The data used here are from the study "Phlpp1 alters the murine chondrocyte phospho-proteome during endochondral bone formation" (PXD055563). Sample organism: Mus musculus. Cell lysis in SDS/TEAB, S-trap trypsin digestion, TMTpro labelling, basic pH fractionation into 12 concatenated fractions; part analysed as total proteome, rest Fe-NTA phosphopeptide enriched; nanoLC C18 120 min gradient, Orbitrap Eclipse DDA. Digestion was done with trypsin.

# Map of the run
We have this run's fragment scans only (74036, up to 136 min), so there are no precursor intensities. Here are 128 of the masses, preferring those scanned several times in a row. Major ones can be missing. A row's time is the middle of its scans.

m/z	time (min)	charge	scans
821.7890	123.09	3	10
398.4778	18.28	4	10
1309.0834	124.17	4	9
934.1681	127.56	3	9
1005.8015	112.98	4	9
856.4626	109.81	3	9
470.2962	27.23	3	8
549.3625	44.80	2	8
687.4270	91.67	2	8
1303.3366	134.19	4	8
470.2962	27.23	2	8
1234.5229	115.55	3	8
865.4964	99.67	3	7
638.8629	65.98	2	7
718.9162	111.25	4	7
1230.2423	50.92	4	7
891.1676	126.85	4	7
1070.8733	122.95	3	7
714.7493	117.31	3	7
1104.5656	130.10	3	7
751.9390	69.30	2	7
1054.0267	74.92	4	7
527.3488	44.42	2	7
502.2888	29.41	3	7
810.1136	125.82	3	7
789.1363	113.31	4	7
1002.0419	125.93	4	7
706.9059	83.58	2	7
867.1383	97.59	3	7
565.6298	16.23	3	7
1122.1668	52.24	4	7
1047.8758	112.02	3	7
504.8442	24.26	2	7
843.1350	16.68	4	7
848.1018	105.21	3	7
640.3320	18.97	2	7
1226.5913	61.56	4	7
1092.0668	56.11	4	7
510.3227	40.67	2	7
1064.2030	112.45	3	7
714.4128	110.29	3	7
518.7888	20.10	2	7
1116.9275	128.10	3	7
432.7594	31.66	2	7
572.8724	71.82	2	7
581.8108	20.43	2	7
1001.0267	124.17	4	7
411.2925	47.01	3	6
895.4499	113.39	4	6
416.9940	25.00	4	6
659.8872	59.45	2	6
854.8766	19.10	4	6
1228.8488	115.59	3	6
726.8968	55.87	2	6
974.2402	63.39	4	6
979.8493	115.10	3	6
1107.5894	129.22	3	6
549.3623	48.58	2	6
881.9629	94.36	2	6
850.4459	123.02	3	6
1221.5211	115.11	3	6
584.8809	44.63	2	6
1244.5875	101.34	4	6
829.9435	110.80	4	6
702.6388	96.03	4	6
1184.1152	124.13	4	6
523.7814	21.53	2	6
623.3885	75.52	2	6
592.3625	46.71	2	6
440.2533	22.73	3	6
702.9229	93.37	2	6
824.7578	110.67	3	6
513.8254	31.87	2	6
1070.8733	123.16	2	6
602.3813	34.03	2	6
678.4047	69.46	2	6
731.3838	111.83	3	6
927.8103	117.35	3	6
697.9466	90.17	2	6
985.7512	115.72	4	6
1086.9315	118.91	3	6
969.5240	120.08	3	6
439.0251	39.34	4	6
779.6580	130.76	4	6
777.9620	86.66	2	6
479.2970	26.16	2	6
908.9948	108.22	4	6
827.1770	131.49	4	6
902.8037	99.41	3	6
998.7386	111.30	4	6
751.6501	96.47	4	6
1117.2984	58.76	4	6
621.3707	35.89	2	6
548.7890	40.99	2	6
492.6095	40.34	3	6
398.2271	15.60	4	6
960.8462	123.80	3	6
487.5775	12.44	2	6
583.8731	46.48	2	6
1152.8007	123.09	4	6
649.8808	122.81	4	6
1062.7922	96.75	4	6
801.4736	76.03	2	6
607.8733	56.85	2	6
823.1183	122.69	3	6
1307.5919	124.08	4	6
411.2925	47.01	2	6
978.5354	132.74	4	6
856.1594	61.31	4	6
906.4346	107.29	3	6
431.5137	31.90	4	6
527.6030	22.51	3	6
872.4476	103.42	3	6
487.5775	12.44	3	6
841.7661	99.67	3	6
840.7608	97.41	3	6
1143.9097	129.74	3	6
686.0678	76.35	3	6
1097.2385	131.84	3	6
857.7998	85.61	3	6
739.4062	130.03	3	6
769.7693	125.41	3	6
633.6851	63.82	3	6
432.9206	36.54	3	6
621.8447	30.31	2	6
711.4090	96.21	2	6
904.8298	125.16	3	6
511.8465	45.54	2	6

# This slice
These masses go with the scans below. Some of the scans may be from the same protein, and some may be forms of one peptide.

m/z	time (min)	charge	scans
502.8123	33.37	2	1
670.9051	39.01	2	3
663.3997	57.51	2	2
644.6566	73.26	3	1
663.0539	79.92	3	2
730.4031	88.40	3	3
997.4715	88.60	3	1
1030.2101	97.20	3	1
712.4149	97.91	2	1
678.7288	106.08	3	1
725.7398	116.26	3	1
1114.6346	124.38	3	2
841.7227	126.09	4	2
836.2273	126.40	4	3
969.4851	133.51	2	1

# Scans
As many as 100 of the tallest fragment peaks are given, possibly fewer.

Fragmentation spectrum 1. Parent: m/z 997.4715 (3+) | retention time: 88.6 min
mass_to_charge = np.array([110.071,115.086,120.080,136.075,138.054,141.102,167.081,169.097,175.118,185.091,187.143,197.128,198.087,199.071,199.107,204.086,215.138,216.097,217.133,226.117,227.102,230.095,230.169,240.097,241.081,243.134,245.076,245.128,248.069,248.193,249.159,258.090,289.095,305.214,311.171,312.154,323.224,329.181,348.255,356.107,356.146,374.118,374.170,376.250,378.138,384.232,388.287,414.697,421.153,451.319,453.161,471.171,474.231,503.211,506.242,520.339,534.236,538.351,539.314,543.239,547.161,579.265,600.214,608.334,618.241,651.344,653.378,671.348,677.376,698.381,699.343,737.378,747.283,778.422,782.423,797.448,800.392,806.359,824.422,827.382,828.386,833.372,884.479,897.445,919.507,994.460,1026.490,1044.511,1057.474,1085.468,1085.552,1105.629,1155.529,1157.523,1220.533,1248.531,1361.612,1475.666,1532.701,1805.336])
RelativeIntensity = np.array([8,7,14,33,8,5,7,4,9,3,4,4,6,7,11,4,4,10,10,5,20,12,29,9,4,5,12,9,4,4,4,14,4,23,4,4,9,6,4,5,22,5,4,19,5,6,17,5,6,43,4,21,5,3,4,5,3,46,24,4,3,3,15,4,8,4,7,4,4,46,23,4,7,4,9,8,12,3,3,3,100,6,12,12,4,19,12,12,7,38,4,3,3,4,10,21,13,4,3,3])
Matches:
  [TMTpro]-AYC[Carbamidomethyl]EPC[Carbamidomethyl]YINTLEQC[Carbamidomethyl]SVC[Carbamidomethyl]SK[TMTpro] [99%]
From: Lipoma-preferred partner homolog (Lpp, Q8BFW7)
Assignments: Imm-Y (136.075), int. TL-CO (187.143), int. TL-H2O (197.128), int. NT-H2O (198.087), int. EP-CO (199.107), int. TL (215.138), int. NT (216.097), int. EP (227.102), int. PC[Carbamidomethyl]-CO (230.095), int. LE (243.134), int. C[Carbamidomethyl]S (248.069), int. PC[Carbamidomethyl] (258.090), int. QC[Carbamidomethyl] (289.095), intact tag (305.214), int. INT-H2O (311.171), int. INT (329.181), a1 (348.255), b1 (376.250), int. PC[Carbamidomethyl]Y (421.153), y1 (451.319), y2-H2O (520.339), int. PC[Carbamidomethyl]YI (534.236), y2 (538.351), b2 (539.314), int. C[Carbamidomethyl]EPC[Carbamidomethyl] (547.161), a3 (671.348), y3 (698.381), b3 (699.343), y4 (797.448), a4 (800.392), b4 (828.386), y5 (884.479), y6 (1044.511), a6 (1057.474), b6 (1085.468), a7 (1220.533), b7 (1248.531), b8 (1361.612), b9 (1475.666)

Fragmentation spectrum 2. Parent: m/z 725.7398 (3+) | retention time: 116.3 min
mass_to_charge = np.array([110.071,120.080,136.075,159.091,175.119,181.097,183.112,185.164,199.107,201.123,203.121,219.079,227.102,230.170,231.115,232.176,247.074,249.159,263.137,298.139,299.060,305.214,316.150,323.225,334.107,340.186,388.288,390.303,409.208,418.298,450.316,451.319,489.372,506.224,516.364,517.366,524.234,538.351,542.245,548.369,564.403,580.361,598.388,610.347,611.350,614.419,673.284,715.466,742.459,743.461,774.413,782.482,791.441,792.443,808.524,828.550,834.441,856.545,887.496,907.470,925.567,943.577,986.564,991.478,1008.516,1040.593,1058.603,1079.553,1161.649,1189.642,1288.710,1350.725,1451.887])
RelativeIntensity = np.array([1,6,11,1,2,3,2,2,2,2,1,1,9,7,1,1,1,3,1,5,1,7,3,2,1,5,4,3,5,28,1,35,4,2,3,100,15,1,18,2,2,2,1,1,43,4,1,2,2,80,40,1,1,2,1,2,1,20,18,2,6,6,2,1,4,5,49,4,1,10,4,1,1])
Matches:
  [TMTpro]-LVPELSDMVIYC[Carbamidomethyl]K[TMTpro] [99%]
From: 1-phosphatidylinositol 4,5-bisphosphate phosphodiesterase delta-1 (Plcd1, Q8R3B1)
Assignments: Imm-Y (136.075), int. LS-H2O (183.112), int. PE-CO (199.107), int. LS (201.123), int. MV-CO (203.121), int. DM-CO (219.079), int. PE (227.102), int. MV (231.115), int. DM (247.074), int. LSD-H2O (298.139), intact tag (305.214), int. LSD (316.150), int. SDM (334.107), int. PEL (340.186), a1 (390.303), b1 (418.298), y1 (451.319), a2 (489.372), b2 (517.366), int. PELSD (542.245), y2 (611.350), b3 (614.419), int. PELSDM (673.284), a4 (715.466), b4 (743.461), y3 (774.413), a5 (828.550), b5 (856.545), y4 (887.496), b6-H2O (925.567), b6 (943.577), y5 (986.564), b7-H2O (1040.593), b7 (1058.603), a8 (1161.649), b8 (1189.642), b9 (1288.710)

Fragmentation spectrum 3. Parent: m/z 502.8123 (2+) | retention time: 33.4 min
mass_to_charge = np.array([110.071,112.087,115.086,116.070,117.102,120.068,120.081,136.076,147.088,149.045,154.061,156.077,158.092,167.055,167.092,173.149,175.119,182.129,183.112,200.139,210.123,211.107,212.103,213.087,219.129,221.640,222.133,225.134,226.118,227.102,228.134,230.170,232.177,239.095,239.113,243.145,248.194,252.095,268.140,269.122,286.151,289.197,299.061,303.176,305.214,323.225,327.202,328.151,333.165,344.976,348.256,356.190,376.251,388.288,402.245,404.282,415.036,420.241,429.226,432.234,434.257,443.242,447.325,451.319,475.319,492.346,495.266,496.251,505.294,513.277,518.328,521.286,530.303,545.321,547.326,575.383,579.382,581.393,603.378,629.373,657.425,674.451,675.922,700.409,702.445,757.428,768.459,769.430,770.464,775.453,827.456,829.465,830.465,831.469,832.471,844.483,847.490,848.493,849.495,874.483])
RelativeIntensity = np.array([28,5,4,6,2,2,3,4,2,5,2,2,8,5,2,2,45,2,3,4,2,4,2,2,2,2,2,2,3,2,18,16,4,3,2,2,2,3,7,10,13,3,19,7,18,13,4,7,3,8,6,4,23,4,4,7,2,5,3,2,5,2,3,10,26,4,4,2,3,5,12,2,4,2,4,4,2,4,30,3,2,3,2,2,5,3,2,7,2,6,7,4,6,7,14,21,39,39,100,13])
Matches:
  [TMTpro]-AINVAGR [65%]
From: Hemicentin-1 (Hmcn1, D3YXG0), if the peptide is right
Assignments: Imm-R-NH3 (112.087), y1-NH3 (158.092), y1 (175.119), y3-NH3 (286.151), y3 (303.176), intact tag (305.214), a1 (348.256), b1 (376.251), y4 (402.245), a3 (575.383), b3 (603.378), y6 (629.373), a4 (674.451), b4 (702.445)

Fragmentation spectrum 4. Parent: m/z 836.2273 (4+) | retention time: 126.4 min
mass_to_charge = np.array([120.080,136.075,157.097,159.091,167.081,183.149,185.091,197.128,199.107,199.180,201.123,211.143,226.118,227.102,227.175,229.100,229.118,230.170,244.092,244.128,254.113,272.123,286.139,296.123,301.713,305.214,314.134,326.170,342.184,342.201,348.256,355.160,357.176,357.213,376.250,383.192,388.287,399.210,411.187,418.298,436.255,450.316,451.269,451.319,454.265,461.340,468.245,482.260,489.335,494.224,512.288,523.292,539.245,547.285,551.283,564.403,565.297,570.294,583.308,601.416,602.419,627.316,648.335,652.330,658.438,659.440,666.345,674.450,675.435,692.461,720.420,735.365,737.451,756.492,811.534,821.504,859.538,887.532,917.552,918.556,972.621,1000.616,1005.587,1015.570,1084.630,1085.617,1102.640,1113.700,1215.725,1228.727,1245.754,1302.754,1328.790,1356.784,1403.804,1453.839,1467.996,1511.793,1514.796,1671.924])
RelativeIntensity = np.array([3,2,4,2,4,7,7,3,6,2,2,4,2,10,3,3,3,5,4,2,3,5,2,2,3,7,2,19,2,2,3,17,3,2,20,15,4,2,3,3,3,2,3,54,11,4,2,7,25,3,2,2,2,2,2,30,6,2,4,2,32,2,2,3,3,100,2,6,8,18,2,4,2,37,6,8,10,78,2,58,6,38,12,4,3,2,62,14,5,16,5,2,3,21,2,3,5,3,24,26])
Matches:
  [TMTpro]-AILGPMLLDQPLDGVTTSLPSPEQLK[TMTpro] [99%]
From: 1-phosphatidylinositol 4,5-bisphosphate phosphodiesterase delta-1 (Plcd1, Q8R3B1)
Assignments: int. GV (157.097), int. PS-H2O (167.081), int. PL-CO (183.149), int. PS (185.091), int. PE-CO (199.107), int. IL-CO (199.180), int. VT (201.123), int. PL (211.143), int. QP (226.118), int. PE (227.102), int. IL (227.175), int. PM (229.100), int. LD (229.118), int. DQ (244.092), int. DGV (272.123), int. LDG (286.139), int. SPE-H2O (296.123), intact tag (305.214), int. SPE (314.134), int. PLD (326.170), int. PML (342.184), int. LLD (342.201), a1 (348.256), int. PEQ (355.160), int. LDQ (357.176), b1 (376.250), int. PLDG (383.192), int. PSPE (411.187), y5-NH3++ (451.269), y1 (451.319), a2 (461.340), int. PEQL (468.245), int. PLDGV (482.260), b2 (489.335), int. PSPEQ (539.245), y2 (564.403), int. PMLLD (570.294), int. PLDGVT (583.308), b3 (602.419), int. PSPEQL (652.330), b4 (659.440), y3-H2O (674.450), y3-NH3 (675.435), y3 (692.461), b5 (756.492), y4 (821.504), a6 (859.538), b6 (887.532), y5 (918.556), a7 (972.621), b7 (1000.616), y6 (1005.587), y7-H2O (1084.630), y7-NH3 (1085.617), y7 (1102.640), b8 (1113.700), y8 (1215.725), b9 (1228.727), y9 (1302.754), a10 (1328.790), b10 (1356.784), y10 (1403.804), b11 (1453.839)

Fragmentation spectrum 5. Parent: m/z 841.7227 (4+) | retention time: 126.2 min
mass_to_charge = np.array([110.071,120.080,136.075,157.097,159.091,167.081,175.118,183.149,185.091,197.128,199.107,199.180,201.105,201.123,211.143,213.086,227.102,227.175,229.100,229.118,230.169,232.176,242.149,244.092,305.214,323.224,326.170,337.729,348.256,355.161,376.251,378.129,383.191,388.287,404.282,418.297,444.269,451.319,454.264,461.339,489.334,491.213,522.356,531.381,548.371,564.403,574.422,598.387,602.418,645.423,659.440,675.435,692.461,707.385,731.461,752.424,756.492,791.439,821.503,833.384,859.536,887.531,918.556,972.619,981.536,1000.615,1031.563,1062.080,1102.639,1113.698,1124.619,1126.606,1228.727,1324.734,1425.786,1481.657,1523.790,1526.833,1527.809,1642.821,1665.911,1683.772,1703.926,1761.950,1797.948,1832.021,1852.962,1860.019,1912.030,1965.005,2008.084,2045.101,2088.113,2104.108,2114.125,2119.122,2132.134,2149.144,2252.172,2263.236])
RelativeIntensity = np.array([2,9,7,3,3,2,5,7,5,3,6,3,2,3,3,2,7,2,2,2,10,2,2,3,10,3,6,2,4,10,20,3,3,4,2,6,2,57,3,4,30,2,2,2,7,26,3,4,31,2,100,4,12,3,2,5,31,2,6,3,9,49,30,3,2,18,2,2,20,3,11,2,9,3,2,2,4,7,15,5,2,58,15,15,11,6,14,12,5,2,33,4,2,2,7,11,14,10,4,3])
Relative to scan 4, the neutral mass is about 21.98 Da heavier. The peaks in common include that scan's b8, b9, y1, y2, y3, y4, y5 and y7.
Matches:
  [TMTpro]-AILGPMLLDQPLDGVTTSLPSPEQLK[TMTpro], carrying a sodium ion in place of a proton (+21.982 Da) at an undetermined site [90%]
From: 1-phosphatidylinositol 4,5-bisphosphate phosphodiesterase delta-1 (Plcd1, Q8R3B1)
Assignments: int. GV (157.097), int. PS-H2O (167.081), int. PL-CO (183.149), int. PS (185.091), int. PE-CO (199.107), int. IL-CO (199.180), int. PM-CO (201.105), int. VT (201.123), int. PL (211.143), int. PE (227.102), int. IL (227.175), int. PM (229.100), int. LD (229.118), int. QL (242.149), int. DQ (244.092), intact tag (305.214), a1 (348.256), int. PEQ (355.161), b1 (376.251), y1 (451.319), a2 (461.339), b2 (489.334), y2 (564.403), a3 (574.422), b3 (602.418), b4 (659.440), y3-NH3 (675.435), y3 (692.461), b5 (756.492), y4 (821.503), a6 (859.536), b6 (887.531), y5 (918.556), a7 (972.619), b7 (1000.615), y7 (1102.639), b8 (1113.698), b9 (1228.727), b13 (1703.926), y14 (1797.948), a15 (1832.021), b15 (1860.019), y16 (2008.084), b17-NH3 (2045.101), y17-NH3 (2119.122), b18-NH3 (2132.134), b18 (2149.144)

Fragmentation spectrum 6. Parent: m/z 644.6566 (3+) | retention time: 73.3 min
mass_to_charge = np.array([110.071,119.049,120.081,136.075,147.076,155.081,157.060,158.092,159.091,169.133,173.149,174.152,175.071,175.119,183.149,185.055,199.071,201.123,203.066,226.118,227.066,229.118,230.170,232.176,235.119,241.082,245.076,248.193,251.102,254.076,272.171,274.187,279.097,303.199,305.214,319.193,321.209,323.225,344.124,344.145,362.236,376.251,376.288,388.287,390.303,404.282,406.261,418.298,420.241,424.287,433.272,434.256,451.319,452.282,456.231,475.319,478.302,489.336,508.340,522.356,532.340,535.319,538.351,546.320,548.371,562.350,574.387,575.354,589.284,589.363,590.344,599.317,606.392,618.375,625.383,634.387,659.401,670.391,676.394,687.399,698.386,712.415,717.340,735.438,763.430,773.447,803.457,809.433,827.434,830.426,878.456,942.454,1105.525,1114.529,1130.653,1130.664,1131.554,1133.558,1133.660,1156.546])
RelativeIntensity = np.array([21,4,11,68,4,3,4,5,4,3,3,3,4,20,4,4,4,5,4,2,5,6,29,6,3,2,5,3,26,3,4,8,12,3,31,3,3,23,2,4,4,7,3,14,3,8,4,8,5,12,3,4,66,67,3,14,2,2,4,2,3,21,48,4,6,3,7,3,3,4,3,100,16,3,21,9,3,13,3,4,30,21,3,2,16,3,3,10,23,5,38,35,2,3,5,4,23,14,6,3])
Matches:
  [TMTpro]-FM[Oxidation]VEDYDSSSK[TMTpro] [99%]
From: 1-phosphatidylinositol 4,5-bisphosphate phosphodiesterase delta-1 (Plcd1, Q8R3B1)
Assignments: Imm-F (120.081), Imm-Y (136.075), int. SS-CO (147.076), int. SS-H2O (157.060), int. SS (175.071), int. DS-H2O (185.055), int. VE-CO (201.123), int. DS (203.066), int. ED-H2O (227.066), int. VE (229.118), int. ED (245.076), int. DY-CO (251.102), int. DY (279.097), intact tag (305.214), int. VED (344.145), a1 (424.287), y1 (451.319), b1 (452.282), b2-CH4SO (535.319), y2 (538.351), b2 (599.317), y3 (625.383), b3-CH4SO (634.387), a3 (670.391), b3 (698.386), y4 (712.415), b4-CH4SO (763.430), b4 (827.434), b5-CH4SO (878.456), b5 (942.454), b6 (1105.525), b7-CH4SO (1156.546)

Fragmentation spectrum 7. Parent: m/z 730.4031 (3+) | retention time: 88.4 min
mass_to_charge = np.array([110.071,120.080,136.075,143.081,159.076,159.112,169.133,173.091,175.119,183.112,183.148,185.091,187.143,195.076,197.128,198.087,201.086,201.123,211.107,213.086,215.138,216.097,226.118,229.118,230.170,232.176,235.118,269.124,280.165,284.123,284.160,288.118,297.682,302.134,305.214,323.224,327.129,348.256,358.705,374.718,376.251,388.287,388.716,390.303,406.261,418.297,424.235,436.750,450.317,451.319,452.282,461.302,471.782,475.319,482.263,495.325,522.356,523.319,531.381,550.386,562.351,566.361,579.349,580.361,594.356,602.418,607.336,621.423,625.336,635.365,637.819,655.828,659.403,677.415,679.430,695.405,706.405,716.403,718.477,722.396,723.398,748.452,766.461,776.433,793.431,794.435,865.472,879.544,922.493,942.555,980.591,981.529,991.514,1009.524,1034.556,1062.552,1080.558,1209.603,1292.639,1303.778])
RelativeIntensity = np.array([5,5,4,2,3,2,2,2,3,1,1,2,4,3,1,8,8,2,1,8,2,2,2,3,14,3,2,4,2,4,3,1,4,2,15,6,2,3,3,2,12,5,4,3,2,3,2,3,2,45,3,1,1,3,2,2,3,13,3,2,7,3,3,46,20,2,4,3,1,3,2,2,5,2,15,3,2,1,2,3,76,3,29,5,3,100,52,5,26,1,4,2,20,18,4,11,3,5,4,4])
Matches:
  [TMTpro]-AFAEAAGSAETLSVEK[TMTpro] [99%]
From: 1-phosphatidylinositol 4,5-bisphosphate phosphodiesterase delta-1 (Plcd1, Q8R3B1)
Assignments: Imm-F (120.080), int. AA (143.081), int. SA (159.076), int. AE-CO (173.091), int. LS-H2O (183.112), int. TL-CO (187.143), int. TL-H2O (197.128), int. AGS-H2O (198.087), int. AE (201.086), int. LS (201.123), int. VE-H2O (211.107), int. TL (215.138), int. AGS (216.097), int. VE (229.118), int. AET-H2O (284.123), int. SAE (288.118), int. AET (302.134), intact tag (305.214), a1 (348.256), b1 (376.251), y1 (451.319), a2 (495.325), b2 (523.319), y2-H2O (562.351), a3 (566.361), y2 (580.361), b3 (594.356), y3 (679.430), a4 (695.405), b4 (723.398), y4-H2O (748.452), y4 (766.461), b5 (794.435), b6 (865.472), y5 (879.544), b7 (922.493), y6 (980.591), a8 (981.529), b8-H2O (991.514), b8 (1009.524), b9-H2O (1062.552), b9 (1080.558), b10 (1209.603), b11-H2O (1292.639)

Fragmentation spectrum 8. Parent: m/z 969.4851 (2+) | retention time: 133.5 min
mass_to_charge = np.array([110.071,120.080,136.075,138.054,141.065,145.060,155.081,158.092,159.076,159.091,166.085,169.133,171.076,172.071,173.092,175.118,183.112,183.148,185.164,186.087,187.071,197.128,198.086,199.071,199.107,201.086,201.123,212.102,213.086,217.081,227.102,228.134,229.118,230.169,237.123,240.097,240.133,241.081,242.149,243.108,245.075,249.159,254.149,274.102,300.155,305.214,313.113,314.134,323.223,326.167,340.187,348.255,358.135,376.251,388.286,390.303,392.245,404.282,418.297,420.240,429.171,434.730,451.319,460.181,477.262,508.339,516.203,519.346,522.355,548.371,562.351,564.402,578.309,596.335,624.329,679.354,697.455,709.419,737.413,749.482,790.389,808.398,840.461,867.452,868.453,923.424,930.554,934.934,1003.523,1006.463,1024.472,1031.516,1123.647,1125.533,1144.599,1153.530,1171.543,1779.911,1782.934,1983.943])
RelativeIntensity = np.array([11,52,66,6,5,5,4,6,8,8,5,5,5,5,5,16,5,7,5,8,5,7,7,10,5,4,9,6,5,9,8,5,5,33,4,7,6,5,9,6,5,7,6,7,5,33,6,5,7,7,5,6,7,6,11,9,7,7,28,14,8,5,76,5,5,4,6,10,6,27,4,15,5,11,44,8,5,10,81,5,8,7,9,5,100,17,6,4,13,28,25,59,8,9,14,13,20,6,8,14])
Matches:
  [TMTpro]-DGFLMYLLSADGNAF [99%]
From: 1-phosphatidylinositol 4,5-bisphosphate phosphodiesterase delta-1 (Plcd1, Q8R3B1)
Assignments: Imm-F (120.080), Imm-Y (136.075), y1 (166.085), y2 (237.123), int. GNA (243.108), int. SAD (274.102), intact tag (305.214), int. ADGN (358.135), a1 (392.245), b1 (420.240), b2 (477.262), a3 (596.335), b3 (624.329), a4 (709.419), b4 (737.413), a5 (840.461), b5 (868.453), a6 (1003.523), b6 (1031.516), b7 (1144.599)

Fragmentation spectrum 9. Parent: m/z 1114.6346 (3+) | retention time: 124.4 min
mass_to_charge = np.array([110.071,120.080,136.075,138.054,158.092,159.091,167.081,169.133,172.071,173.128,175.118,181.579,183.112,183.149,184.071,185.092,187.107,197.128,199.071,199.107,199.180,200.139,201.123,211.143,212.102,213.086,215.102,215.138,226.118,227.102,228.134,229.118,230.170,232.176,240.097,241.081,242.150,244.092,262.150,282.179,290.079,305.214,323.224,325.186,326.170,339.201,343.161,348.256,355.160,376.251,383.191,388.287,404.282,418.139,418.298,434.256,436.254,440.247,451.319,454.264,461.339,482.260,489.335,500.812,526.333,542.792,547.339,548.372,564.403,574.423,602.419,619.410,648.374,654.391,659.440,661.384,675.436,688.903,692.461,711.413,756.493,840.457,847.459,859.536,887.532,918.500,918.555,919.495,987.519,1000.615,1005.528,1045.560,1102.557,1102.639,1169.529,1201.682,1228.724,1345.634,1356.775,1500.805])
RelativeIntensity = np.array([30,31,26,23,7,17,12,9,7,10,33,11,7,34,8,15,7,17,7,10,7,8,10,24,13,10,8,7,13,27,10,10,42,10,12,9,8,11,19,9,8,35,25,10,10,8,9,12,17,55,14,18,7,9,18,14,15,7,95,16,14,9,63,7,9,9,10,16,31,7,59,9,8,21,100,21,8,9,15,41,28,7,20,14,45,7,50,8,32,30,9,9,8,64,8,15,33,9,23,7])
Same neutral mass as scan 4, at another charge, but 2 min earlier. Recurring here: scan 4's b7, b9, b10, y1, y2, y3, y5 and y7.
Matches:
  [TMTpro]-AILGPMLLDQPLDGVTTSLPSPEQLK[TMTpro] [99%]
From: 1-phosphatidylinositol 4,5-bisphosphate phosphodiesterase delta-1 (Plcd1, Q8R3B1)
Assignments: intact tag (305.214), int. PLD (326.170), int. QPL (339.201), a1 (348.256), int. PEQ (355.160), b1 (376.251), int. PLDG (383.191), y1 (451.319), a2 (461.339), int. PLDGV (482.260), b2 (489.335), y2 (564.403), a3 (574.423), b3 (602.419), b4 (659.440), y3-NH3 (675.436), y3 (692.461), b5 (756.493), a6 (859.536), b6 (887.532), y5 (918.555), b7 (1000.615), y7 (1102.639), b9 (1228.724), b10 (1356.775)

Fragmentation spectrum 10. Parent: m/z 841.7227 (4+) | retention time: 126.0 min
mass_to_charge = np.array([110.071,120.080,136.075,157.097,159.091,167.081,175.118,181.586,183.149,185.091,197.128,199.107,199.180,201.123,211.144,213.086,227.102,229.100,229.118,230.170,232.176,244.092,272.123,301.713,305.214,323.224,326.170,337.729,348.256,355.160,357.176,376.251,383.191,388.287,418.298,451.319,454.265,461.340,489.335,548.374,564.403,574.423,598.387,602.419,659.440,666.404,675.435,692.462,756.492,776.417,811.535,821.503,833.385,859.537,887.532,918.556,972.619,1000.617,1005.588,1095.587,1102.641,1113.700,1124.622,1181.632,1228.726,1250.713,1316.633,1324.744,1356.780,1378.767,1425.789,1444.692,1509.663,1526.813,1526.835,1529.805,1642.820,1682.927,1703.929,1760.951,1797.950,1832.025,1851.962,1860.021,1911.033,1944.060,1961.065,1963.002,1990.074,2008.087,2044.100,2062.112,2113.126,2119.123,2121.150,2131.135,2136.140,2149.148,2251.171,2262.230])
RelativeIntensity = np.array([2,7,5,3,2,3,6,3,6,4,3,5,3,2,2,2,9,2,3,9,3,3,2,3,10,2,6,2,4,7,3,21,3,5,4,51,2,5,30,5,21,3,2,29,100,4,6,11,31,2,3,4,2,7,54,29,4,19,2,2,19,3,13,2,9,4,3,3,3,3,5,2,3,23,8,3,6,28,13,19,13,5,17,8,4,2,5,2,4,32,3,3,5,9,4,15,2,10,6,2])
The same precursor as scan 5 and at about the same time. Shared peaks include that scan's y1, y2, y3, y4, y5, y7, y14 and y16.
Matches:
  [TMTpro]-AILGPMLLDQPLDGVTTSLPSPEQLK[TMTpro] and a sodium ion in place of a proton (+21.982 Da), position not fixed by the fragments [90%]
From: 1-phosphatidylinositol 4,5-bisphosphate phosphodiesterase delta-1 (Plcd1, Q8R3B1)
Assignments: int. GV (157.097), int. PS-H2O (167.081), int. PL-CO (183.149), int. PS (185.091), int. PE-CO (199.107), int. VT (201.123), int. PL (211.144), int. PE (227.102), int. PM (229.100), int. LD (229.118), int. DQ (244.092), intact tag (305.214), a1 (348.256), int. PEQ (355.160), int. LDQ (357.176), b1 (376.251), y1 (451.319), a2 (461.340), b2 (489.335), y2 (564.403), a3 (574.423), b3 (602.419), b4 (659.440), y3-NH3 (675.435), y3 (692.462), b5 (756.492), y4 (821.503), a6 (859.537), b6 (887.532), y5 (918.556), a7 (972.619), b7 (1000.617), y6 (1005.588), y7 (1102.641), b8 (1113.700), b9 (1228.726), b10 (1356.780), b13 (1703.929), b14 (1760.951), y14 (1797.950), a15 (1832.025), b15 (1860.021), y15 (1911.033), b16 (1961.065), y16-H2O (1990.074), y16 (2008.087), b17-H2O (2044.100), b17 (2062.112), y17-NH3 (2119.123), a18 (2121.150), b18-H2O (2131.135), y17 (2136.140), b18 (2149.148), y18 (2251.171), b19 (2262.230)

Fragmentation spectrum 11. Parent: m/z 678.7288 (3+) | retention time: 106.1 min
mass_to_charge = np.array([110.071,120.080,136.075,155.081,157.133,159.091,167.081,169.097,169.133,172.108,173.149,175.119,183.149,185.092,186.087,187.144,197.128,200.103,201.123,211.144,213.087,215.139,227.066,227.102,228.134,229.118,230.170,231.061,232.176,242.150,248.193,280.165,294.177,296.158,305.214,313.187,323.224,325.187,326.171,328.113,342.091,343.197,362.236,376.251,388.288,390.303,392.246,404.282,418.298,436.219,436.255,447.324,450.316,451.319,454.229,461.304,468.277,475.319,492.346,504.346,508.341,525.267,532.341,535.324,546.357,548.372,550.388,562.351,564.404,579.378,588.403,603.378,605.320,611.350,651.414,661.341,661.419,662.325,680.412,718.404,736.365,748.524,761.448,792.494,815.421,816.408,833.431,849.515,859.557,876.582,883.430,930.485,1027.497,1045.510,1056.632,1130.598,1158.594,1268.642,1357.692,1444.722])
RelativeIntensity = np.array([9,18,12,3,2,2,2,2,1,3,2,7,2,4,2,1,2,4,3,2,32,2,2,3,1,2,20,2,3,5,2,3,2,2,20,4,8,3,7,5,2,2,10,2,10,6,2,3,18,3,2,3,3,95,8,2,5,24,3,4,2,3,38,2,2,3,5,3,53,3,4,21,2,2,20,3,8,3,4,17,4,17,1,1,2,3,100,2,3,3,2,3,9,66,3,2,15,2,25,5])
Matches:
  [TMTpro]-GLQDDPDLQALLK[TMTpro] [99%]
From: 1-phosphatidylinositol 4,5-bisphosphate phosphodiesterase delta-1 (Plcd1, Q8R3B1)
Assignments: int. QA-CO (172.108), int. DP-CO (185.092), int. QA (200.103), int. DL-CO (201.123), int. DP (213.087), int. DL (229.118), int. DD (231.061), int. LQ (242.150), intact tag (305.214), int. LQA (313.187), int. PDL (326.171), int. DDP (328.113), b1 (362.236), a2 (447.324), y1 (451.319), int. PDLQ (454.229), b2 (475.319), int. PDLQA (525.267), y2 (564.404), b3 (603.378), b4 (718.404), y4 (748.524), b5-H2O (815.421), b5-NH3 (816.408), b5 (833.431), y5-NH3 (859.557), y5 (876.582), b6 (930.485), b7-H2O (1027.497), b7 (1045.510), a8 (1130.598), b8 (1158.594), b9-H2O (1268.642), b10 (1357.692)

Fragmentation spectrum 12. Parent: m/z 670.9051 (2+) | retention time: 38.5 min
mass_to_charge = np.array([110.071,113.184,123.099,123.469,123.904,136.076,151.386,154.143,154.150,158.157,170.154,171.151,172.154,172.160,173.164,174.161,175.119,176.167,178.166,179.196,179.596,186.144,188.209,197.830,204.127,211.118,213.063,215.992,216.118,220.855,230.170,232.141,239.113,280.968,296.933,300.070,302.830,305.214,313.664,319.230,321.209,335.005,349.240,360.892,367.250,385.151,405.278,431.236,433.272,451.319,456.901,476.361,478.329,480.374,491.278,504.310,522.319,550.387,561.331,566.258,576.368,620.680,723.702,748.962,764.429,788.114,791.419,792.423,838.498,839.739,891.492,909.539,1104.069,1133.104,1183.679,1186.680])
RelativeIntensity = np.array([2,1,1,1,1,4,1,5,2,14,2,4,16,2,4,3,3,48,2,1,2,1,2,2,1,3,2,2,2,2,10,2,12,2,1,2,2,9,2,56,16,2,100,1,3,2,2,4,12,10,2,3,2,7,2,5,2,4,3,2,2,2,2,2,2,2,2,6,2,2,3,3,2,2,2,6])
Matches:
  [TMTpro]-QAGTEVK[TMTpro] [90%]
From: UBX domain-containing protein 4 (Ubxn4, Q8VCH8)
Assignments: intact tag (305.214), a1 (405.278), b1 (433.272), y1 (451.319), b2 (504.310), y2 (550.387), b3 (561.331), b5 (791.419)

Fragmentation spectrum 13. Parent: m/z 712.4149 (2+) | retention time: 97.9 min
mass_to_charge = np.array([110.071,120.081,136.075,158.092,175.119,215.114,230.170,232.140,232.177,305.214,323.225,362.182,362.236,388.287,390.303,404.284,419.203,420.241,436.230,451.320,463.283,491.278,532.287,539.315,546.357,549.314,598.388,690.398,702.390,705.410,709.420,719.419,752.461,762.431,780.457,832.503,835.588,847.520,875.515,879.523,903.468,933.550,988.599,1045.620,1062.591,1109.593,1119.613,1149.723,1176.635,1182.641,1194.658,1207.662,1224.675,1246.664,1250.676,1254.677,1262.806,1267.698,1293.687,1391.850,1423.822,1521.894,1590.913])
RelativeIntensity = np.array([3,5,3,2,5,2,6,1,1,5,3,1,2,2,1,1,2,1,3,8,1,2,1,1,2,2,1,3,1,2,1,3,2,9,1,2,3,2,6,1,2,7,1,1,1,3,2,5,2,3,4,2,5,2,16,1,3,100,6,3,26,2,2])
Matches:
  [TMTpro]-GETLGLIGFGR [99%]
From: C-terminal-binding protein 2 (Ctbp2, P56546)
Assignments: Imm-F (120.081), y1-NH3 (158.092), y1 (175.119), y2-NH3 (215.114), y2 (232.140), intact tag (305.214), y3-NH3 (362.182), b1 (362.236), y4-NH3 (419.203), y4 (436.230), a2 (463.283), b2 (491.278), y5-NH3 (532.287), y5 (549.314), y7-NH3 (702.390), b4 (705.410), y7 (719.419), b5 (762.431), y8 (832.503), a6 (847.520), b6 (875.515), y9 (933.550), b7 (988.599), b8 (1045.620), y10 (1062.591), precursor (1423.822)

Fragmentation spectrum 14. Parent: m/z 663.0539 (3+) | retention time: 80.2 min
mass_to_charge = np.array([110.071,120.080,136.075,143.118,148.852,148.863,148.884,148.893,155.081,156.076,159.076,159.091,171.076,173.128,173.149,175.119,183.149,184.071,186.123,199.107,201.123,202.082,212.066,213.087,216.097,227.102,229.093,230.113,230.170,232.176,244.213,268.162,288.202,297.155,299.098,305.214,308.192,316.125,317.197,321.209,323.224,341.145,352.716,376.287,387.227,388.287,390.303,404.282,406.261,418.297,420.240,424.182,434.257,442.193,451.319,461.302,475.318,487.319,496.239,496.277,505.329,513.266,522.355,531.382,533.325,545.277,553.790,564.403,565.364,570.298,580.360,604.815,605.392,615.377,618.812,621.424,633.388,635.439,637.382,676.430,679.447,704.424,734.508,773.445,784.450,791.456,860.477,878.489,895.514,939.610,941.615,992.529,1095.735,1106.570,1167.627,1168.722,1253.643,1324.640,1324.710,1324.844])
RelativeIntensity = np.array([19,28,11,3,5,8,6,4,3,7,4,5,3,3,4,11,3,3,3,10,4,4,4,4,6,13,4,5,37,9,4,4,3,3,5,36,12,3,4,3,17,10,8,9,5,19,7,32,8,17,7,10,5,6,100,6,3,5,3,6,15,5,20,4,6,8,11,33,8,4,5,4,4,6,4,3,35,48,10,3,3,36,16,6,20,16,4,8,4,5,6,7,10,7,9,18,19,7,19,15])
Matches:
  [TMTpro]-VTQASSNNFVAIK[TMTpro] [99%]
From: UBX domain-containing protein 4 (Ubxn4, Q8VCH8)
Assignments: Imm-F (120.080), int. AS (159.076), int. SN-H2O (184.071), int. SN (202.082), int. NN (229.093), int. TQ (230.113), intact tag (305.214), int. SNN (316.125), a1 (376.287), b1 (404.282), y1 (451.319), b2-H2O (487.319), b2 (505.329), y2 (564.403), a3 (605.392), b3-H2O (615.377), b3 (633.388), y3 (635.439), a4 (676.430), b4 (704.424), y4 (734.508), b5-H2O (773.445), b5 (791.456), b6-H2O (860.477), b6 (878.489), b7 (992.529), b8 (1106.570), b9 (1253.643)

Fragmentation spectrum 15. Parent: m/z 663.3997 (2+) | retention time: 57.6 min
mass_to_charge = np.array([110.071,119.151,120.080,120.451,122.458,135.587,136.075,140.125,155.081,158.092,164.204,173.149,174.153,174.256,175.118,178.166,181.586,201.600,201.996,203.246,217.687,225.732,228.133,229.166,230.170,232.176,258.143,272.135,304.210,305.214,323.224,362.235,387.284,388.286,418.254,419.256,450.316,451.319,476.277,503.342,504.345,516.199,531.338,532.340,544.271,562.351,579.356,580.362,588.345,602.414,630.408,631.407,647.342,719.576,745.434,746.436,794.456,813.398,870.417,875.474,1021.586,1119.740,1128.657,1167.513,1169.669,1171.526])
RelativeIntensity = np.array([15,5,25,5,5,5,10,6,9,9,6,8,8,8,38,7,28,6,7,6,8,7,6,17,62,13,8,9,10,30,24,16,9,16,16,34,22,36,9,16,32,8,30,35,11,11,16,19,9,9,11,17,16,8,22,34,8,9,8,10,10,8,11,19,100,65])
Matches:
  [TMTpro]-GGLVDEK[TMTpro] [99%]
From: C-terminal-binding protein 2 (Ctbp2, P56546) (or a close relative)
Assignments: intact tag (305.214), b1 (362.235), b2 (419.256), y1 (451.319), a3 (504.345), b3 (532.340), y2-H2O (562.351), y2 (580.362), b4 (631.407), b5 (746.436), y4 (794.456), b6 (875.474)

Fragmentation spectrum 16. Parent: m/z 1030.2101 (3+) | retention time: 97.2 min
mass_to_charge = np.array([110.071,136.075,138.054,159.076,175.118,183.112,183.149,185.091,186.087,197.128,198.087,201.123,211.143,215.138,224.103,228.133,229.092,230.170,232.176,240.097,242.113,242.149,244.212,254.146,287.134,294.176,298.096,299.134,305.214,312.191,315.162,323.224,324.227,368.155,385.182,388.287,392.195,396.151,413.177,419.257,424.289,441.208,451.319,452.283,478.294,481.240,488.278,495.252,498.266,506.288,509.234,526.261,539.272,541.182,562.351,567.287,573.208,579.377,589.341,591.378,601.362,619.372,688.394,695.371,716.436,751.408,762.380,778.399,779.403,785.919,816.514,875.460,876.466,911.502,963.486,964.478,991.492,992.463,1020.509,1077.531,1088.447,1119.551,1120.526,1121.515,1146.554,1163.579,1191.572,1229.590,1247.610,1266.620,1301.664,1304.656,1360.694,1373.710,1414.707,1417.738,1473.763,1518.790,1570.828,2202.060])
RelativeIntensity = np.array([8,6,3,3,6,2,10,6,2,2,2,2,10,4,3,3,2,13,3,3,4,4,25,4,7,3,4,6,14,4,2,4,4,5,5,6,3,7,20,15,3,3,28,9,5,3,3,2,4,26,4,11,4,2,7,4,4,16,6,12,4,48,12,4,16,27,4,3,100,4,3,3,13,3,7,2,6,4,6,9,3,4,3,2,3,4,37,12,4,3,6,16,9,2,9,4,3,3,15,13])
Matches:
  [TMTpro]-NSLC[Carbamidomethyl]PSGGNILTPLLQQDC[Carbamidomethyl]HQK[TMTpro] [99%]
From: CD81 antigen (Cd81, P35762)
Assignments: Imm-H (110.071), int. SL-H2O (183.112), int. PL-CO (183.149), int. PS (185.091), int. LT-H2O (197.128), int. SL (201.123), int. PL (211.143), int. LT (215.138), int. PSG-H2O (224.103), int. NI (228.133), int. GGN (229.092), int. PSG (242.113), int. LQ (242.149), int. C[Carbamidomethyl]H (298.096), int. PSGG (299.134), intact tag (305.214), int. LTP (312.191), int. PLL (324.227), int. PSGGN (413.177), b1 (419.257), y1 (451.319), int. PLLQ (452.283), a2 (478.294), b2-H2O (488.278), b2 (506.288), int. PSGGNI (526.261), int. QDC[Carbamidomethyl]H (541.182), y2-NH3 (562.351), y2 (579.377), a3 (591.378), b3-H2O (601.362), b3 (619.372), int. PLLQQD (695.371), y3 (716.436), a4 (751.408), b4-NH3 (762.380), b4 (779.403), y10++ (785.919), b6 (963.486), y5 (991.492), b7 (1020.509), b8 (1077.531), y6 (1119.551), a9 (1163.579), b9 (1191.572), y7-H2O (1229.590), y7 (1247.610), b10 (1304.656), y8 (1360.694), b11 (1417.738), b12 (1518.790), y10 (1570.828)

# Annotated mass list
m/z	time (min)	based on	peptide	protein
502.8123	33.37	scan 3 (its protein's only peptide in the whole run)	[TMTpro]-AINVAGR (uncertain)	Hmcn1, if the peptide is right (rests on one peptide)
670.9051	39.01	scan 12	[TMTpro]-QAGTEVK[TMTpro]	Ubxn4
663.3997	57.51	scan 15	[TMTpro]-GGLVDEK[TMTpro]	Ctbp2 (or a close relative)
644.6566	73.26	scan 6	[TMTpro]-FM[Oxidation]VEDYDSSSK[TMTpro]	Plcd1
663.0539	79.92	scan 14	[TMTpro]-VTQASSNNFVAIK[TMTpro]	Ubxn4
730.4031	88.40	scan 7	[TMTpro]-AFAEAAGSAETLSVEK[TMTpro]	Plcd1
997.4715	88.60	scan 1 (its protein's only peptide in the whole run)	[TMTpro]-AYC[Carbamidomethyl]EPC[Carbamidomethyl]YINTLEQC[Carbamidomethyl]SVC[Carbamidomethyl]SK[TMTpro]	Lpp (rests on one peptide)
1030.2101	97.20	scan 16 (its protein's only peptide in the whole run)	[TMTpro]-NSLC[Carbamidomethyl]PSGGNILTPLLQQDC[Carbamidomethyl]HQK[TMTpro]	Cd81 (rests on one peptide)
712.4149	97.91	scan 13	[TMTpro]-GETLGLIGFGR	Ctbp2
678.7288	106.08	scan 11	[TMTpro]-GLQDDPDLQALLK[TMTpro]	Plcd1
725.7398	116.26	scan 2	[TMTpro]-LVPELSDMVIYC[Carbamidomethyl]K[TMTpro]	Plcd1
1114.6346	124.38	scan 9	[TMTpro]-AILGPMLLDQPLDGVTTSLPSPEQLK[TMTpro]	Plcd1
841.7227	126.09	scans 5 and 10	[TMTpro]-AILGPMLLDQPLDGVTTSLPSPEQLK[TMTpro] and a sodium ion in place of a proton (+21.982 Da), position not fixed by the fragments	Plcd1
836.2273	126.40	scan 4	[TMTpro]-AILGPMLLDQPLDGVTTSLPSPEQLK[TMTpro]	Plcd1
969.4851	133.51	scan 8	[TMTpro]-DGFLMYLLSADGNAF	Plcd1

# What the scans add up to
- Scans 2, 4, 5, 6, 7, 8, 9, 10 and 11: 6 peptides of 1-phosphatidylinositol 4,5-bisphosphate phosphodiesterase delta-1 (Plcd1, Q8R3B1). These scans cover residues 12-24, 217-232, 273-287, 407-432, 488-500 and 702-712 of its 756 residues.
- Scans 12 and 14: 2 peptides of UBX domain-containing protein 4 (Ubxn4, Q8VCH8). These scans cover residues 45-57 and 300-306 of its 506 residues.
- Scans 13 and 15: 2 peptides of C-terminal-binding protein 2 (Ctbp2, P56546). These scans cover residues 180-190 and 273-279 of its 445 residues. 1 of the peptides could also come from a close relative.